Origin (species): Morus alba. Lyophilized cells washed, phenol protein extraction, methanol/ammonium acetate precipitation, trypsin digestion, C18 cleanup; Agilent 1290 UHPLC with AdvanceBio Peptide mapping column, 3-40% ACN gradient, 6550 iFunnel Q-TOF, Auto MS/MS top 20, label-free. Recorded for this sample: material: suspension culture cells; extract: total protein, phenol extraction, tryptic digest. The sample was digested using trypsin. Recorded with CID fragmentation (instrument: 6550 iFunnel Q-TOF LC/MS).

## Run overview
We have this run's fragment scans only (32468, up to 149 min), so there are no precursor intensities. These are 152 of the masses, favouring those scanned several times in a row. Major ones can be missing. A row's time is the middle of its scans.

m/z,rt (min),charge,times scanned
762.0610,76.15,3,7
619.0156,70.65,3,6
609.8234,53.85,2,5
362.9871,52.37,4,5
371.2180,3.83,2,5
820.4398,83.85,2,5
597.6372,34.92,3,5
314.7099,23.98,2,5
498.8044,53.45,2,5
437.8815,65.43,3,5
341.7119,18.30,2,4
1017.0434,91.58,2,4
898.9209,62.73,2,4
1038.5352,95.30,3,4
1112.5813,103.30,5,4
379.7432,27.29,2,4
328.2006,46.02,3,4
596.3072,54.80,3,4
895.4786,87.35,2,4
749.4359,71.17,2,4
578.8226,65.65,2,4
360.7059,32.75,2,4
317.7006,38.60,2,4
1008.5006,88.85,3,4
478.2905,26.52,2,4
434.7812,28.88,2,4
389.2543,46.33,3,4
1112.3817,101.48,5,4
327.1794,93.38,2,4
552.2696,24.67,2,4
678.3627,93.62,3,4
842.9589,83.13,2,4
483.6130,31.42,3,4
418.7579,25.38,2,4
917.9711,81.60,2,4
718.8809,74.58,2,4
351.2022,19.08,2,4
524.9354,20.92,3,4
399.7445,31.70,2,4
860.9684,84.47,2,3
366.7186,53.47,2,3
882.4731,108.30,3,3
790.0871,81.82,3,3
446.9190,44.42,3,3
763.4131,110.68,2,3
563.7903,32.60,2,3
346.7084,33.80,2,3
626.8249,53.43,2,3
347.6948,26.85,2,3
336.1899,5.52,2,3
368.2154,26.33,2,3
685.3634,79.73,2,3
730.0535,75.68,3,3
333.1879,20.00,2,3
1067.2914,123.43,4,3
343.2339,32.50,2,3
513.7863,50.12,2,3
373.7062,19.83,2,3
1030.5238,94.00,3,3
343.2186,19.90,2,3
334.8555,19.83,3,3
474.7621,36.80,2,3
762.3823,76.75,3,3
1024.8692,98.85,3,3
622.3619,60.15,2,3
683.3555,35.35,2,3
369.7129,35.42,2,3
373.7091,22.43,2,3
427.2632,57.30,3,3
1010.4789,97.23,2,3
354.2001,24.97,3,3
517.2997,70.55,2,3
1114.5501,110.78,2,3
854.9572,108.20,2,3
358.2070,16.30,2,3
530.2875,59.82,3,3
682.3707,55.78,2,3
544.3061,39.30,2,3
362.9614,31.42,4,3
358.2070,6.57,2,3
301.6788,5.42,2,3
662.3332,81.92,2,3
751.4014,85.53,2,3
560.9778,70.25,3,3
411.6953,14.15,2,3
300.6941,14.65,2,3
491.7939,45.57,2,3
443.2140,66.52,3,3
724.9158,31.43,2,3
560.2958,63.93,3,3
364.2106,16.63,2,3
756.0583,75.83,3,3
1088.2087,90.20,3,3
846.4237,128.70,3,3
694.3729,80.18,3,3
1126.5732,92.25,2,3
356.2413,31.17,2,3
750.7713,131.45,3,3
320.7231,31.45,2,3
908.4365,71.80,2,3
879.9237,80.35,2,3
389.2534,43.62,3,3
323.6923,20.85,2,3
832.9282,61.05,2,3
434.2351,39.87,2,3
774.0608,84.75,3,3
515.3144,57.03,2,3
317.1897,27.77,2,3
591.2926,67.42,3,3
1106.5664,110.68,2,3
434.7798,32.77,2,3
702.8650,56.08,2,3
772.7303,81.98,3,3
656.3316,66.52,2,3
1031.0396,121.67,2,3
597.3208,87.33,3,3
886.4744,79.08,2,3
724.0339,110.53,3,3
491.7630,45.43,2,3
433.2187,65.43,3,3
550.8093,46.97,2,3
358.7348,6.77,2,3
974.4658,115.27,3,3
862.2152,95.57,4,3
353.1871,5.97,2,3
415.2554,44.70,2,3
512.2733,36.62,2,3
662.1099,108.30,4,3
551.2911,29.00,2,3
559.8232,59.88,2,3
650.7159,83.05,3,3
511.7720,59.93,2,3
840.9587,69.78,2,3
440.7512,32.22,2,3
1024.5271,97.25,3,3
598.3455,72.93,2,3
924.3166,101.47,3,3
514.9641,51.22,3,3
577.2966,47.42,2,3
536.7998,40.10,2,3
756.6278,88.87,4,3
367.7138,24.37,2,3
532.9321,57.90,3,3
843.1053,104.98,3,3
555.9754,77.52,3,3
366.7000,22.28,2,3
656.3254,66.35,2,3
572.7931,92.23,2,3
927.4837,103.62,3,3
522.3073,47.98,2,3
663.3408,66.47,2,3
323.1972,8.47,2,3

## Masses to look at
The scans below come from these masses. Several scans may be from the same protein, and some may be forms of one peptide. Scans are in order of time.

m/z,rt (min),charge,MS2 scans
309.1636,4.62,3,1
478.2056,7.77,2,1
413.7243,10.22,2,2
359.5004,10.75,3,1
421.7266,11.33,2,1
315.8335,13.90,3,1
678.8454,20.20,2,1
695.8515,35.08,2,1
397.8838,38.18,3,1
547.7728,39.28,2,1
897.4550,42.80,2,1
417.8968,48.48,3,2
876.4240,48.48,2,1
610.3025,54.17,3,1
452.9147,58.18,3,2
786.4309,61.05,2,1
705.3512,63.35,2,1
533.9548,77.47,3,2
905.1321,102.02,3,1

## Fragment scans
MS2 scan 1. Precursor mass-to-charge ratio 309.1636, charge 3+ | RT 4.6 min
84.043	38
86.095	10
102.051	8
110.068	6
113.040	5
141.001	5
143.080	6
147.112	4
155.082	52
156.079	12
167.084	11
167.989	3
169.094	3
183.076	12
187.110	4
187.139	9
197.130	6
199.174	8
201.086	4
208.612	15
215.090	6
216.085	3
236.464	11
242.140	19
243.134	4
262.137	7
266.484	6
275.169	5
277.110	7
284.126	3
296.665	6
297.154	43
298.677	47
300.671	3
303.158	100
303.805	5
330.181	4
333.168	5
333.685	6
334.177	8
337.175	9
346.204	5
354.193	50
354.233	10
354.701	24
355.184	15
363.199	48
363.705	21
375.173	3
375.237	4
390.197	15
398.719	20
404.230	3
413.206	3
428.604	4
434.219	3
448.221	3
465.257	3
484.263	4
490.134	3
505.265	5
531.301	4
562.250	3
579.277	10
Leading candidate: EAELHAQK 98%
Protein: Heat shock 70 kDa protein, mitochondrial (L484_014800, W9SKK5, Morus notabilis)
Ions assigned: y1 (147.112), y2 (275.169), y3 (346.204), y5^2 (298.677), y6^2 (363.199), y7^2 (398.719), b2 (201.086), y4-H2O (465.257), y6-H2O^2 (354.193), b2-H2O (183.076), prec-H2O^3 (303.158), internal EL (243.134), immonium E-H2O (84.043), immonium L/I (86.095)

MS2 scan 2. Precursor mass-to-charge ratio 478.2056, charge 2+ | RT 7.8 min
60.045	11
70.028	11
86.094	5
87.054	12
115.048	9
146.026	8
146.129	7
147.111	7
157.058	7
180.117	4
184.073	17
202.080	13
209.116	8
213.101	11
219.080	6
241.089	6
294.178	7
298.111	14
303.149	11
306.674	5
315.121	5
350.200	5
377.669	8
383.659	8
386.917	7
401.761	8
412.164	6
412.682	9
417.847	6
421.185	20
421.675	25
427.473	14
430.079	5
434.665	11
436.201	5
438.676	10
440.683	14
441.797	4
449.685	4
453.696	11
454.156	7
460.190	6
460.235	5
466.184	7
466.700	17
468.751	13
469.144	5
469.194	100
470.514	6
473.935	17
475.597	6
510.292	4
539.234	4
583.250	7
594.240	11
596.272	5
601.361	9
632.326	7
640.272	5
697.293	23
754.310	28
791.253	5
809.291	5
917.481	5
Leading candidate: GGSGGGEC[Carbamidomethyl]FK 90%
Protein: Glycine-rich RNA-binding protein (L484_020646, W9SH74, Morus notabilis)
Ions assigned: y1 (147.111), y2 (294.178), y4 (583.250), y5 (640.272), y6 (697.293), y7 (754.310), y9^2 (449.685), b2 (115.048), b3 (202.080), b9 (809.291), y3-H2O (436.201), y8-H2O^2 (412.164), y9-H2O^2 (440.683), b3-H2O (184.073), b4-H2O (241.089), b5-H2O (298.111), a2 (87.054), prec-H2O^2 (469.194), immonium S (60.045)

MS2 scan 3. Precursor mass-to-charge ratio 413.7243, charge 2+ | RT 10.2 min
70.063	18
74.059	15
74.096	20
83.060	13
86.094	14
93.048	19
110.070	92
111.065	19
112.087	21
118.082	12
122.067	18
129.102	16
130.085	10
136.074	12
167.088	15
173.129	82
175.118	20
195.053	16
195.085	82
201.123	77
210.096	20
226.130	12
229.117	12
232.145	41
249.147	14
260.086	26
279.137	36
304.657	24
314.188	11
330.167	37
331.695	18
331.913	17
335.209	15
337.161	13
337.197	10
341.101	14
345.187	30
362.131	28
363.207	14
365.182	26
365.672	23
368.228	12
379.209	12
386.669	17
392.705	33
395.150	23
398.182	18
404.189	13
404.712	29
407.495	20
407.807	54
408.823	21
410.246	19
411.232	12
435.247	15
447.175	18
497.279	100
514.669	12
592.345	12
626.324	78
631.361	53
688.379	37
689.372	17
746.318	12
Leading candidate: TVEPPQR 30%
Protein: Transcription factor Pur-alpha 1 (L484_016433, W9R7X0, Morus notabilis), if the peptide is right
Ions assigned: y1 (175.118), y4 (497.279), y4^2 (249.147), y5 (626.324), y6^2 (363.207), b2 (201.123), b3 (330.167), y5-H2O^2 (304.657), a2 (173.129), prec-H2O^2 (404.712), immonium P (70.063), immonium T (74.059), immonium R-NH3 (112.087)

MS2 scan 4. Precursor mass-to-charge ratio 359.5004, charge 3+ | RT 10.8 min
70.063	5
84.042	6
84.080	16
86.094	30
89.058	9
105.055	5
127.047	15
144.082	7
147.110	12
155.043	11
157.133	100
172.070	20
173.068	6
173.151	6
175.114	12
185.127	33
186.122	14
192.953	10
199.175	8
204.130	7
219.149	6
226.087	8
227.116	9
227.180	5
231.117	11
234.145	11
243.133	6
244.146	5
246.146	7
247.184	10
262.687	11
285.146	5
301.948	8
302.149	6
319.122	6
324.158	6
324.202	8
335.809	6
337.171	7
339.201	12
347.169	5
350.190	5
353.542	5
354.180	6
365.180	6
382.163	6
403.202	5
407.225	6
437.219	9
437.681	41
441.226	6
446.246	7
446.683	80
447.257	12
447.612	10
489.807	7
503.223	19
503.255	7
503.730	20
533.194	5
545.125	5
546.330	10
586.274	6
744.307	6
Leading candidate: ALEC[Carbamidomethyl]THMSK 99%
Protein: Arginine/serine-rich-splicing factor RSP31 (L484_023468, W9S2E8, Morus notabilis)
Ions assigned: y1 (147.110), y2 (234.145), y3 (365.180), y5^2 (302.149), y6^2 (382.163), y7^2 (446.683), y8^2 (503.223), b2 (185.127), y3-H2O (347.169), y5-NH3 (586.274), y7-H2O^2 (437.681), a2 (157.133), internal LE (243.133), immonium E-H2O (84.042), immonium K-NH3 (84.080), immonium L/I (86.094)

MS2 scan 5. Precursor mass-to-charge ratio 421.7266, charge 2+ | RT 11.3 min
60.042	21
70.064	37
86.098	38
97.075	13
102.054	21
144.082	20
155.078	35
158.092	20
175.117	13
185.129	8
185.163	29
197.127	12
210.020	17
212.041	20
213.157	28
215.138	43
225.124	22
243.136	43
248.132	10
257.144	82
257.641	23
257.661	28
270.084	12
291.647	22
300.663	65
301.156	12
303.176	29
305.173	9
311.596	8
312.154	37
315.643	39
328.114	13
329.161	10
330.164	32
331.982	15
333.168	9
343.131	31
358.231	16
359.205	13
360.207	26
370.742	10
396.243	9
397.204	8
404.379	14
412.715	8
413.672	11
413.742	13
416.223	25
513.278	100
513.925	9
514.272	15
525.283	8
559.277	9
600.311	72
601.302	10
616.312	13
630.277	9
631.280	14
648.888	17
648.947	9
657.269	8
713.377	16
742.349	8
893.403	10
Leading candidate: ELSPGPSR 90%
Protein: RNA-binding protein Musashi-2-like protein (L484_009513, W9R476, Morus notabilis)
Ions assigned: y1 (175.117), y3 (359.205), y4 (416.223), y5 (513.278), y5^2 (257.144), y6 (600.311), y6^2 (300.663), b2 (243.136), b3 (330.164), y1-NH3 (158.092), y5-H2O^2 (248.132), b2-H2O (225.124), b3-H2O (312.154), a1 (102.054), a2 (215.138), prec-H2O^2 (412.715), immonium P (70.064), immonium L/I (86.098)

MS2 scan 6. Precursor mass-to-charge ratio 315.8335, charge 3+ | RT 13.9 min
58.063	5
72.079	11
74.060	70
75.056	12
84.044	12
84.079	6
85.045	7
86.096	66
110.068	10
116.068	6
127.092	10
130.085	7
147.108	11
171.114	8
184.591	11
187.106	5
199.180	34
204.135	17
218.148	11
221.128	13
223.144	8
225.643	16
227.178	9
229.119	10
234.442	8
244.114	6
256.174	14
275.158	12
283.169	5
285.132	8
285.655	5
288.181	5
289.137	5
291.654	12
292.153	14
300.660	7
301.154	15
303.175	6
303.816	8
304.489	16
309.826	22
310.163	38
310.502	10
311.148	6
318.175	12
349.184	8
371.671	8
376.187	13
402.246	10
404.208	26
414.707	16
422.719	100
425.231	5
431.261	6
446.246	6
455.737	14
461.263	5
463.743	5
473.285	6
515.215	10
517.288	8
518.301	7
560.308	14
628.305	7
Leading candidate: TFHELNGK 99%
Protein: RNA-binding protein Musashi-2-like protein (L484_009513, W9R476, Morus notabilis)
Ions assigned: y1^2 (74.060), y2 (204.135), y3 (318.175), y4 (431.261), y5 (560.308), y6^2 (349.184), y7^2 (422.719), b4 (515.215), b5 (628.305), y1-NH3 (130.085), y2-NH3 (187.106), y3-NH3 (301.154), b3-H2O^2 (184.591), a2 (221.128), prec-H2O^3 (309.826), internal FH (285.132), immonium E-H2O (84.044), immonium L/I (86.096)

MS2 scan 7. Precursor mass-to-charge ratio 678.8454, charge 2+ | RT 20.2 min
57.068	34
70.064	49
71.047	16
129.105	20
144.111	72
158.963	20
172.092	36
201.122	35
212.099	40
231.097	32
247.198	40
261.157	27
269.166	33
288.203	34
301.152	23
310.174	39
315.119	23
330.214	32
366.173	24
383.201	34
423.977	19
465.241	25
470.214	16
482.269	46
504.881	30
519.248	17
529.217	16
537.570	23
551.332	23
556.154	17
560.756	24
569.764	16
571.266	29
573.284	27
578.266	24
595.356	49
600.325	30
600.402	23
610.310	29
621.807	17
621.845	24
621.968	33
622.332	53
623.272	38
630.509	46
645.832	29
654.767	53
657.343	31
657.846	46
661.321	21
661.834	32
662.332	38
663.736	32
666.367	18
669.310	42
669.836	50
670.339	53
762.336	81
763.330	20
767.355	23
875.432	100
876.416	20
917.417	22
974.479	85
Leading candidate: NPK[Carbamyl]VIENSEGAR 35%
Protein: Heat shock 70 kDa protein, mitochondrial (L484_014800, W9SKK5, Morus notabilis), if the peptide is right
Ions assigned: y5 (519.248), y7 (762.336), y8 (875.432), y9 (974.479), b2 (212.099), b3 (383.201), b4 (482.269), b5 (595.356), b3-NH3 (366.173), b4-NH3 (465.241), prec-H2O^2 (669.836), prec-NH3^2 (670.339), immonium P (70.064)

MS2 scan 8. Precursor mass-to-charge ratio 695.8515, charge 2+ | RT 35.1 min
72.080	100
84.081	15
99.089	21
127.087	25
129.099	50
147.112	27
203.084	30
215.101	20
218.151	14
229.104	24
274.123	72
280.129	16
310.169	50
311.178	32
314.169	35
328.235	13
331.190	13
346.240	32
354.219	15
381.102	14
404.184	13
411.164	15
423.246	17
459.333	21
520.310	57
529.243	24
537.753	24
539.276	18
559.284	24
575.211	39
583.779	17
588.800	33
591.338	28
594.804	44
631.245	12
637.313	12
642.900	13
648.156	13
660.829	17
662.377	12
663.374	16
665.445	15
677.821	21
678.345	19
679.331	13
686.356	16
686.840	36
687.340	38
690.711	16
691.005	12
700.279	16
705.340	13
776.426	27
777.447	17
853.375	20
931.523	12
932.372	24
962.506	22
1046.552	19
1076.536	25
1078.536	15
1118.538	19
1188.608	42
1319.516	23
Leading candidate: AMAADDIDEIKAK 99%
Protein: Heat shock 70 kDa protein, mitochondrial (L484_014800, W9SKK5, Morus notabilis)
Ions assigned: y1 (147.112), y2 (218.151), y3 (346.240), y4 (459.333), y8 (931.523), y9 (1046.552), y10^2 (559.284), y11 (1188.608), y11^2 (594.804), b2 (203.084), b3 (274.123), b6 (575.211), b9 (932.372), y3-H2O (328.235), prec-H2O^2 (686.840), prec-NH3^2 (687.340), immonium K-NH3 (84.081)

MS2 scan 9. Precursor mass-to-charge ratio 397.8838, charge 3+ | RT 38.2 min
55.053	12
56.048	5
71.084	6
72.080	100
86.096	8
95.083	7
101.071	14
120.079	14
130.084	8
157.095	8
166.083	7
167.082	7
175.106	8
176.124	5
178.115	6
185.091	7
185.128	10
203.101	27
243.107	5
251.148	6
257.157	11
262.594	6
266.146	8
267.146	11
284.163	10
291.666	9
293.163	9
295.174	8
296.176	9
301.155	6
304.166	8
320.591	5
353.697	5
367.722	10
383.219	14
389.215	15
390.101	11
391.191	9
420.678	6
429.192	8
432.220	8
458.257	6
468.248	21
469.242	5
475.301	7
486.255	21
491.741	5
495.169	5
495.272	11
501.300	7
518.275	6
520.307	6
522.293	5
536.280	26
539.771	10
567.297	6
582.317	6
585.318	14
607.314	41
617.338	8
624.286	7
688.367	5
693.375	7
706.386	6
Leading candidate: TTPSVVAFNQK 99%
Protein: Heat shock 70 kDa protein, mitochondrial (L484_014800, W9SKK5, Morus notabilis)
Ions assigned: y3 (389.215), y4 (536.280), y5 (607.314), y5^2 (304.166), y6 (706.386), y6^2 (353.697), y9^2 (495.272), b2 (203.101), b5 (486.255), b6 (585.318), b2-H2O (185.091), b5-H2O (468.248), a2 (175.106), a5 (458.257), internal NQ (243.107), internal VAFN (432.220), immonium V (72.080), immonium Q (101.071), immonium F (120.079)

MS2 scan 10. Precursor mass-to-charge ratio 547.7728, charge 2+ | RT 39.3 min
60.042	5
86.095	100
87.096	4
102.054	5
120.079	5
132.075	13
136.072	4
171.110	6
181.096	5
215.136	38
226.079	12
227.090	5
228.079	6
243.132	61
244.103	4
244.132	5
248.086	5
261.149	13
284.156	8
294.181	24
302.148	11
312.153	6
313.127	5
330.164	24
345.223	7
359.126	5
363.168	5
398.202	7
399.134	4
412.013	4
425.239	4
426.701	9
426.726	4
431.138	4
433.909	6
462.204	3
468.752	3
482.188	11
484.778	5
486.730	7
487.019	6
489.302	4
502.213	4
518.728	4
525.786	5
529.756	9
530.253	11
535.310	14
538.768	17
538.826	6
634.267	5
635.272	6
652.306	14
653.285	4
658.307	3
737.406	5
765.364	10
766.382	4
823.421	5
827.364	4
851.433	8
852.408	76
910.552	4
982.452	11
Leading candidate: LESINDEFK 90%
Protein: Succinate dehydrogenase [ubiquinone] iron-sulfur subunit, mitochondrial (L484_017682, W9S8I7, Morus notabilis)
Ions assigned: y2 (294.181), y5 (652.306), y6 (765.364), y7 (852.408), y7^2 (426.701), b2 (243.132), b3 (330.164), y5-H2O (634.267), y5-NH3 (635.272), b3-H2O (312.153), b4-H2O (425.239), a2 (215.136), prec-H2O^2 (538.768), immonium L/I (86.095), immonium E (102.054), immonium F (120.079)

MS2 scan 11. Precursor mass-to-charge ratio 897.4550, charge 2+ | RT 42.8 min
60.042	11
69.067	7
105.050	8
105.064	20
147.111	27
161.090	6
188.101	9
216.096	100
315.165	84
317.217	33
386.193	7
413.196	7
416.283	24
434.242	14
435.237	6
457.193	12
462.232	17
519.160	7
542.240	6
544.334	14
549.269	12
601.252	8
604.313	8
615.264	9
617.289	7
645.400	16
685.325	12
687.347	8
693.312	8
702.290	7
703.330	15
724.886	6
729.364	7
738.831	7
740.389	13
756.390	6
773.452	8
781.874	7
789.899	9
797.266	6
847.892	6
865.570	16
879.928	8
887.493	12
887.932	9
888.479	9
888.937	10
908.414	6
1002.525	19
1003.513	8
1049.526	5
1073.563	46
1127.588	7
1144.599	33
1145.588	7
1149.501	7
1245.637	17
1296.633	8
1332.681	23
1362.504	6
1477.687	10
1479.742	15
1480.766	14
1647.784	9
Leading candidate: SQVFSTAADNQTQVGIK 99%
Protein: Heat shock 70 kDa protein, mitochondrial (L484_014800, W9SKK5, Morus notabilis)
Ions assigned: y1 (147.111), y3 (317.217), y4 (416.283), y6 (645.400), y7 (773.452), y8 (887.493), y9 (1002.525), y10 (1073.563), y11 (1144.599), y12 (1245.637), y13 (1332.681), y14 (1479.742), y14^2 (740.389), y15^2 (789.899), b2 (216.096), b3 (315.165), b4 (462.232), b5 (549.269), b11 (1149.501), b14 (1477.687), b16 (1647.784), y8-H2O^2 (435.237), y11-NH3 (1127.588), b7-H2O (703.330), a2 (188.101), a4 (434.242), prec-NH3^2 (888.937)

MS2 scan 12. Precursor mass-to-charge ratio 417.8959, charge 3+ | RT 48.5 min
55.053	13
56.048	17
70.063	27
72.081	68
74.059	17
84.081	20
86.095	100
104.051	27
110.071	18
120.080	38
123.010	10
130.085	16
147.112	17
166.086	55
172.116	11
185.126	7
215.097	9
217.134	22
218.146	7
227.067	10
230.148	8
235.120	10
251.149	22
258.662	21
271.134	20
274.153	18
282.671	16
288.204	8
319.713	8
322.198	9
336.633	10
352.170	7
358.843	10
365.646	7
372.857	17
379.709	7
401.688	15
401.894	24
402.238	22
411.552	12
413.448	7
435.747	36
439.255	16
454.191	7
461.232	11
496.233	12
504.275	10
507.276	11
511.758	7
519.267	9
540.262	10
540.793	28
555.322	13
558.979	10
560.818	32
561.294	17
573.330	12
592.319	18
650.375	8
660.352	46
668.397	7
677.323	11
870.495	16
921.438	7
Leading candidate: MIHPIVDDLAK 99%
Protein: Thioredoxin M4 (L484_002920, W9QYV9, Morus notabilis)
Ions assigned: y1 (147.112), y1^2 (74.059), y2 (218.146), y5 (561.294), y6 (660.352), y8 (870.495), y8^2 (435.747), y9^2 (504.275), y10^2 (560.818), b5 (592.319), b8 (921.438), b8^2 (461.232), y1-NH3 (130.085), a2 (217.134), internal LA (185.126), internal IH (251.149), internal PIVDD (540.262), immonium P (70.063), immonium V (72.081), immonium K-NH3 (84.081), immonium L/I (86.095), immonium M (104.051), immonium H (110.071)

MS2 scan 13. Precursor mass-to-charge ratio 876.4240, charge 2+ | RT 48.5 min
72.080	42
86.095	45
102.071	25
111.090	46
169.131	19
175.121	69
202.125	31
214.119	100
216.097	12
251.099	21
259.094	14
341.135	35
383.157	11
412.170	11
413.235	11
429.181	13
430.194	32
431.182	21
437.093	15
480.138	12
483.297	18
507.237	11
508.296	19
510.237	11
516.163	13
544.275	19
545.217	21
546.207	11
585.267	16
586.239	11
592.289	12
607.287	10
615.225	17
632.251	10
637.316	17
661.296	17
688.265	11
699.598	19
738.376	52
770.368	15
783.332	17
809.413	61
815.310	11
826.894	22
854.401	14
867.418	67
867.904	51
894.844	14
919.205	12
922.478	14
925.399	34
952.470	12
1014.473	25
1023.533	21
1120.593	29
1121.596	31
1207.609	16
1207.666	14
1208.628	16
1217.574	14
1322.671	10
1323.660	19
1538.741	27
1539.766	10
Leading candidate: VNTDDSPTIATEYGIR 99%
Protein: Thioredoxin M4 (L484_002920, W9QYV9, Morus notabilis)
Ions assigned: y1 (175.121), y4 (508.296), y6 (738.376), y7 (809.413), y9 (1023.533), y10 (1120.593), y11 (1207.609), y12 (1322.671), y14 (1538.741), y15^2 (826.894), b2 (214.119), b4 (430.194), b5 (545.217), b6 (632.251), b10 (1014.473), b6-NH3 (615.225), prec-H2O^2 (867.418), prec-NH3^2 (867.904), internal NT (216.097), immonium V (72.080), immonium L/I (86.095), y10 isotope (1121.596)

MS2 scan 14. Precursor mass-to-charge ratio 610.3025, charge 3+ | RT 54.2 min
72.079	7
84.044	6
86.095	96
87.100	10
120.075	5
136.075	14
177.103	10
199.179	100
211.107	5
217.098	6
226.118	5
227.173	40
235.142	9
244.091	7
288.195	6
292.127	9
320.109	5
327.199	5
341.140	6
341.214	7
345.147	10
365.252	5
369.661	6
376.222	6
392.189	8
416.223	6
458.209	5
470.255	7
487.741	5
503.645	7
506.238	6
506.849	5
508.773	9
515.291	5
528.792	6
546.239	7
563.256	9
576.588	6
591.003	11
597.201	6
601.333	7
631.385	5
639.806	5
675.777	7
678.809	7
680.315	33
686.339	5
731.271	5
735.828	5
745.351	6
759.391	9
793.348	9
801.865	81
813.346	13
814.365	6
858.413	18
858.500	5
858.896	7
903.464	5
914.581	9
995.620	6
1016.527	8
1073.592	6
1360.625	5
Leading candidate: no peptide assigned

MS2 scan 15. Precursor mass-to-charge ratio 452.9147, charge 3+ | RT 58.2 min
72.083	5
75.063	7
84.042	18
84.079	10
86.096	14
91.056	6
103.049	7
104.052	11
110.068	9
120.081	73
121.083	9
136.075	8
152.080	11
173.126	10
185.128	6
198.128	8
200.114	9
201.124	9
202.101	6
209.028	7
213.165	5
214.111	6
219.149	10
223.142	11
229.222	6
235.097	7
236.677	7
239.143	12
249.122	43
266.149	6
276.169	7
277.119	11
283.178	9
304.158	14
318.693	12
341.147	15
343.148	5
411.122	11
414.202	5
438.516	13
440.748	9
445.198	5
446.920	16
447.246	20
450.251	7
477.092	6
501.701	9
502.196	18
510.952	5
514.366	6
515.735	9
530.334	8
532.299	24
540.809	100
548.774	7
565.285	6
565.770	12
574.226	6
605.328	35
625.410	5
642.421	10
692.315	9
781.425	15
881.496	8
Leading candidate: FESLVNHLIER 98%
Protein: Heat shock 70 kDa protein, mitochondrial (L484_014800, W9SKK5, Morus notabilis)
Ions assigned: y2 (304.158), y4 (530.334), y6 (781.425), y7^2 (440.748), y9^2 (540.809), y10^2 (605.328), b2 (277.119), b7^2 (414.202), y9-NH3^2 (532.299), a2 (249.122), internal SL-CO (173.126), internal SL (201.124), immonium V (72.083), immonium L/I (86.096), immonium H (110.068), immonium F (120.081), immonium F isotope (121.083)

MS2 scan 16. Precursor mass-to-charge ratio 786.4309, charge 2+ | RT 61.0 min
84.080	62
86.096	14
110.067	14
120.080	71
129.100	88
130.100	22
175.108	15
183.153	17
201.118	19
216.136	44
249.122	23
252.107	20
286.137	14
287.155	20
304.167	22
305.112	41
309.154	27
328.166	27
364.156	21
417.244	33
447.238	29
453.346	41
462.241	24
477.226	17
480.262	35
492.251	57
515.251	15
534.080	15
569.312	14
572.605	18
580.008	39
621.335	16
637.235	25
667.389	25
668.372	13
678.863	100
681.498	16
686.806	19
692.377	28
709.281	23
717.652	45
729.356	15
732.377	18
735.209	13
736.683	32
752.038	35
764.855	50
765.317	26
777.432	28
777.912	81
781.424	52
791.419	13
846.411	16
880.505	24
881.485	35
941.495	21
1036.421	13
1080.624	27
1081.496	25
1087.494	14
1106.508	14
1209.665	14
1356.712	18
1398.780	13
Against scan 15, the neutral mass is about 215.12 Da heavier. Recurring here: that scan's y2 and y6. Moved by the same mass: that scan's b2 to 492.251 (b4 here).
Leading candidate: SKFESLVNHLIER 99%
Protein: Heat shock 70 kDa protein, mitochondrial (L484_014800, W9SKK5, Morus notabilis)
Ions assigned: y2 (304.167), y3 (417.244), y5 (667.389), y6 (781.424), y7 (880.505), y9 (1080.624), y10 (1209.665), y11 (1356.712), y11^2 (678.863), b2 (216.136), b4 (492.251), b7 (791.419), b10-H2O^2 (569.312), prec-H2O^2 (777.432), prec-NH3^2 (777.912), immonium K-NH3 (84.080), immonium L/I (86.096), immonium F (120.080)

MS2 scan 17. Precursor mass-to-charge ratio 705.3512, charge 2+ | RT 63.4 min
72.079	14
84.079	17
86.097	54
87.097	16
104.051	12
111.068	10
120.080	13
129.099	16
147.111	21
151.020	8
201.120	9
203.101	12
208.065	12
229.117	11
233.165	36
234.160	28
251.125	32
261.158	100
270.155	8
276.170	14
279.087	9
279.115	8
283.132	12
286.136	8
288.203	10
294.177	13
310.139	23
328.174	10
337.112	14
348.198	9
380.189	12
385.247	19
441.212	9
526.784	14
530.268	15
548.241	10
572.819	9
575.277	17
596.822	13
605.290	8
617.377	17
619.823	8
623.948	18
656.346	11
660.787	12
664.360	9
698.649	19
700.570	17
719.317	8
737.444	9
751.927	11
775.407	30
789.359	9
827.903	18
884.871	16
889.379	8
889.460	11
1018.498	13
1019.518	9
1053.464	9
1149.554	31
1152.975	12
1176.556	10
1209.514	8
Leading candidate: LFMENGIEELSK 99%
Protein: Ferredoxin--nitrite reductase, chloroplastic (S5FS06, Morus alba)
Ions assigned: y1 (147.111), y7 (775.407), y8 (889.460), y9 (1018.498), y10 (1149.554), y10^2 (575.277), b2 (261.158), b10 (1176.556), a2 (233.165), immonium K-NH3 (84.079), immonium L/I (86.097), immonium M (104.051), immonium F (120.080)

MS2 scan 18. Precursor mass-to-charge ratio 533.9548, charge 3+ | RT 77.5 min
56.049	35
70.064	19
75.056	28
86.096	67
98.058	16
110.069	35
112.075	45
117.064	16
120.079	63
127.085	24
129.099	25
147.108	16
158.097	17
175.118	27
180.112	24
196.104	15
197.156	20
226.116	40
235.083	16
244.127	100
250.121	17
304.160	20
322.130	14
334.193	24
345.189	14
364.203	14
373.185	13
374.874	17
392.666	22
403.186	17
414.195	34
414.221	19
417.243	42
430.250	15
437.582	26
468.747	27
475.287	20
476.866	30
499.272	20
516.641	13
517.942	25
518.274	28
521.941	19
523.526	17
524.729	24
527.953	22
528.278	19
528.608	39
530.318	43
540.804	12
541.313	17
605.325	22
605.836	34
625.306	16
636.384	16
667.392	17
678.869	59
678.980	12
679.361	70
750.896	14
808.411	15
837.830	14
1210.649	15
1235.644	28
Leading candidate: [Formyl]-SKFESLVNHLIER 45%; alternatively S[Formyl]KFESLVNHLIER 25%; alternatively SK[Formyl]FESLVNHLIER 20%
Protein: Heat shock 70 kDa protein, mitochondrial (L484_014800, W9SKK5, Morus notabilis)
Ions assigned under the best match: y1 (175.118), y2 (304.160), y3 (417.243), y4 (530.318), y5 (667.392), y5^2 (334.193), y9^2 (540.804), y10^2 (605.325), y11^2 (678.869), b2 (244.127), b3^2 (196.104), b2-H2O (226.116), b3-H2O (373.185), prec-H2O^3 (527.953), prec-NH3^3 (528.278), immonium L/I (86.096), immonium H (110.069), immonium F (120.079)

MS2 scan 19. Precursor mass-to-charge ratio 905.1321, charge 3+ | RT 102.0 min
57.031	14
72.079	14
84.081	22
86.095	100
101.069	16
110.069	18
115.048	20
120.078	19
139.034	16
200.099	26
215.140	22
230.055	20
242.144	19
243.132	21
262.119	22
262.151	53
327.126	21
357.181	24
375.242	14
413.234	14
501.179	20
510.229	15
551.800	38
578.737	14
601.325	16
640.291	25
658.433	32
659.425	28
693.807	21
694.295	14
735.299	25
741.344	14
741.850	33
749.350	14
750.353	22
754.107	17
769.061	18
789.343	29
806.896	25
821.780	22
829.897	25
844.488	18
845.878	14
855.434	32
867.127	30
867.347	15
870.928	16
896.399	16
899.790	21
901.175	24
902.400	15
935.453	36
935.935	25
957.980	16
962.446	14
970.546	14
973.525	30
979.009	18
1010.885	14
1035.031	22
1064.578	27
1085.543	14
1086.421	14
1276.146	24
Leading candidate: IENTEGLTHFDEILQEADGIILSR 90%
Protein: Pyruvate kinase (L484_016818, W9S4J3, Morus notabilis)
Ions assigned: y2 (262.151), y3 (375.242), y6 (658.433), y8 (844.488), y9 (973.525), y17^2 (979.009), b2 (243.132), b3 (357.181), b12^2 (693.807), b13^2 (750.353), b14^2 (806.896), b15^2 (870.928), b16^2 (935.453), b13-H2O^2 (741.344), b13-NH3^2 (741.850), b17-NH3^2 (962.446), a2 (215.140), immonium L/I (86.095), immonium H (110.069), immonium F (120.078)

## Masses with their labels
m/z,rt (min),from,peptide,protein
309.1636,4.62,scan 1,EAELHAQK,"Heat shock 70 kDa protein, mitochondrial (W9SKK5)"
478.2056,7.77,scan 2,GGSGGGEC[Carbamidomethyl]FK,Glycine-rich RNA-binding protein (W9SH74)
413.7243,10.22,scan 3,TVEPPQR (only a guess),"Transcription factor Pur-alpha 1 (W9R7X0), if the peptide is right"
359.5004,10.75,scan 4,ALEC[Carbamidomethyl]THMSK,Arginine/serine-rich-splicing factor RSP31 (W9S2E8)
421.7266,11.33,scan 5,ELSPGPSR,RNA-binding protein Musashi-2-like protein (W9R476)
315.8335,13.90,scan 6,TFHELNGK,RNA-binding protein Musashi-2-like protein (W9R476)
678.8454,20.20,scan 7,NPK[Carbamyl]VIENSEGAR (only a guess),"Heat shock 70 kDa protein, mitochondrial (W9SKK5), if the peptide is right"
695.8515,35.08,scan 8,AMAADDIDEIKAK,"Heat shock 70 kDa protein, mitochondrial (W9SKK5)"
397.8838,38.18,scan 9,TTPSVVAFNQK,"Heat shock 70 kDa protein, mitochondrial (W9SKK5)"
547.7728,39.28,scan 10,LESINDEFK,"Succinate dehydrogenase [ubiquinone] iron-sulfur subunit, mitochondrial (W9S8I7)"
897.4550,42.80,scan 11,SQVFSTAADNQTQVGIK,"Heat shock 70 kDa protein, mitochondrial (W9SKK5)"
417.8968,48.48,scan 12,MIHPIVDDLAK,Thioredoxin M4 (W9QYV9)
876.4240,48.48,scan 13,VNTDDSPTIATEYGIR,Thioredoxin M4 (W9QYV9)
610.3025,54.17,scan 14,unlabelled,-
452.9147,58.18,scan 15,FESLVNHLIER,"Heat shock 70 kDa protein, mitochondrial (W9SKK5)"
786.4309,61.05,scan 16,SKFESLVNHLIER,"Heat shock 70 kDa protein, mitochondrial (W9SKK5)"
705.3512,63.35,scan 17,LFMENGIEELSK,"Ferredoxin--nitrite reductase, chloroplastic (S5FS06)"
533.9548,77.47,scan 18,[Formyl]-SKFESLVNHLIER (site uncertain),"Heat shock 70 kDa protein, mitochondrial (W9SKK5)"
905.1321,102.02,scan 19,IENTEGLTHFDEILQEADGIILSR,Pyruvate kinase (W9S4J3)

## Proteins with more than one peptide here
- Scans 1, 8, 9, 11, 15, 16 and 18: 6 peptides of Heat shock 70 kDa protein, mitochondrial (L484_014800, W9SKK5, Morus notabilis). These scans cover residues 86-96, 341-353, 461-477, 556-563 and 613-625 of its 669 residues. Scan 7 may belong here too.
- Scans 5 and 6: 2 peptides of RNA-binding protein Musashi-2-like protein (L484_009513, W9R476, Morus notabilis). These scans cover residues 167-174 and 185-192 of its 487 residues.
- Scans 12 and 13: 2 peptides of Thioredoxin M4 (L484_002920, W9QYV9, Morus notabilis). These scans cover residues 117-127 and 138-153 of its 187 residues.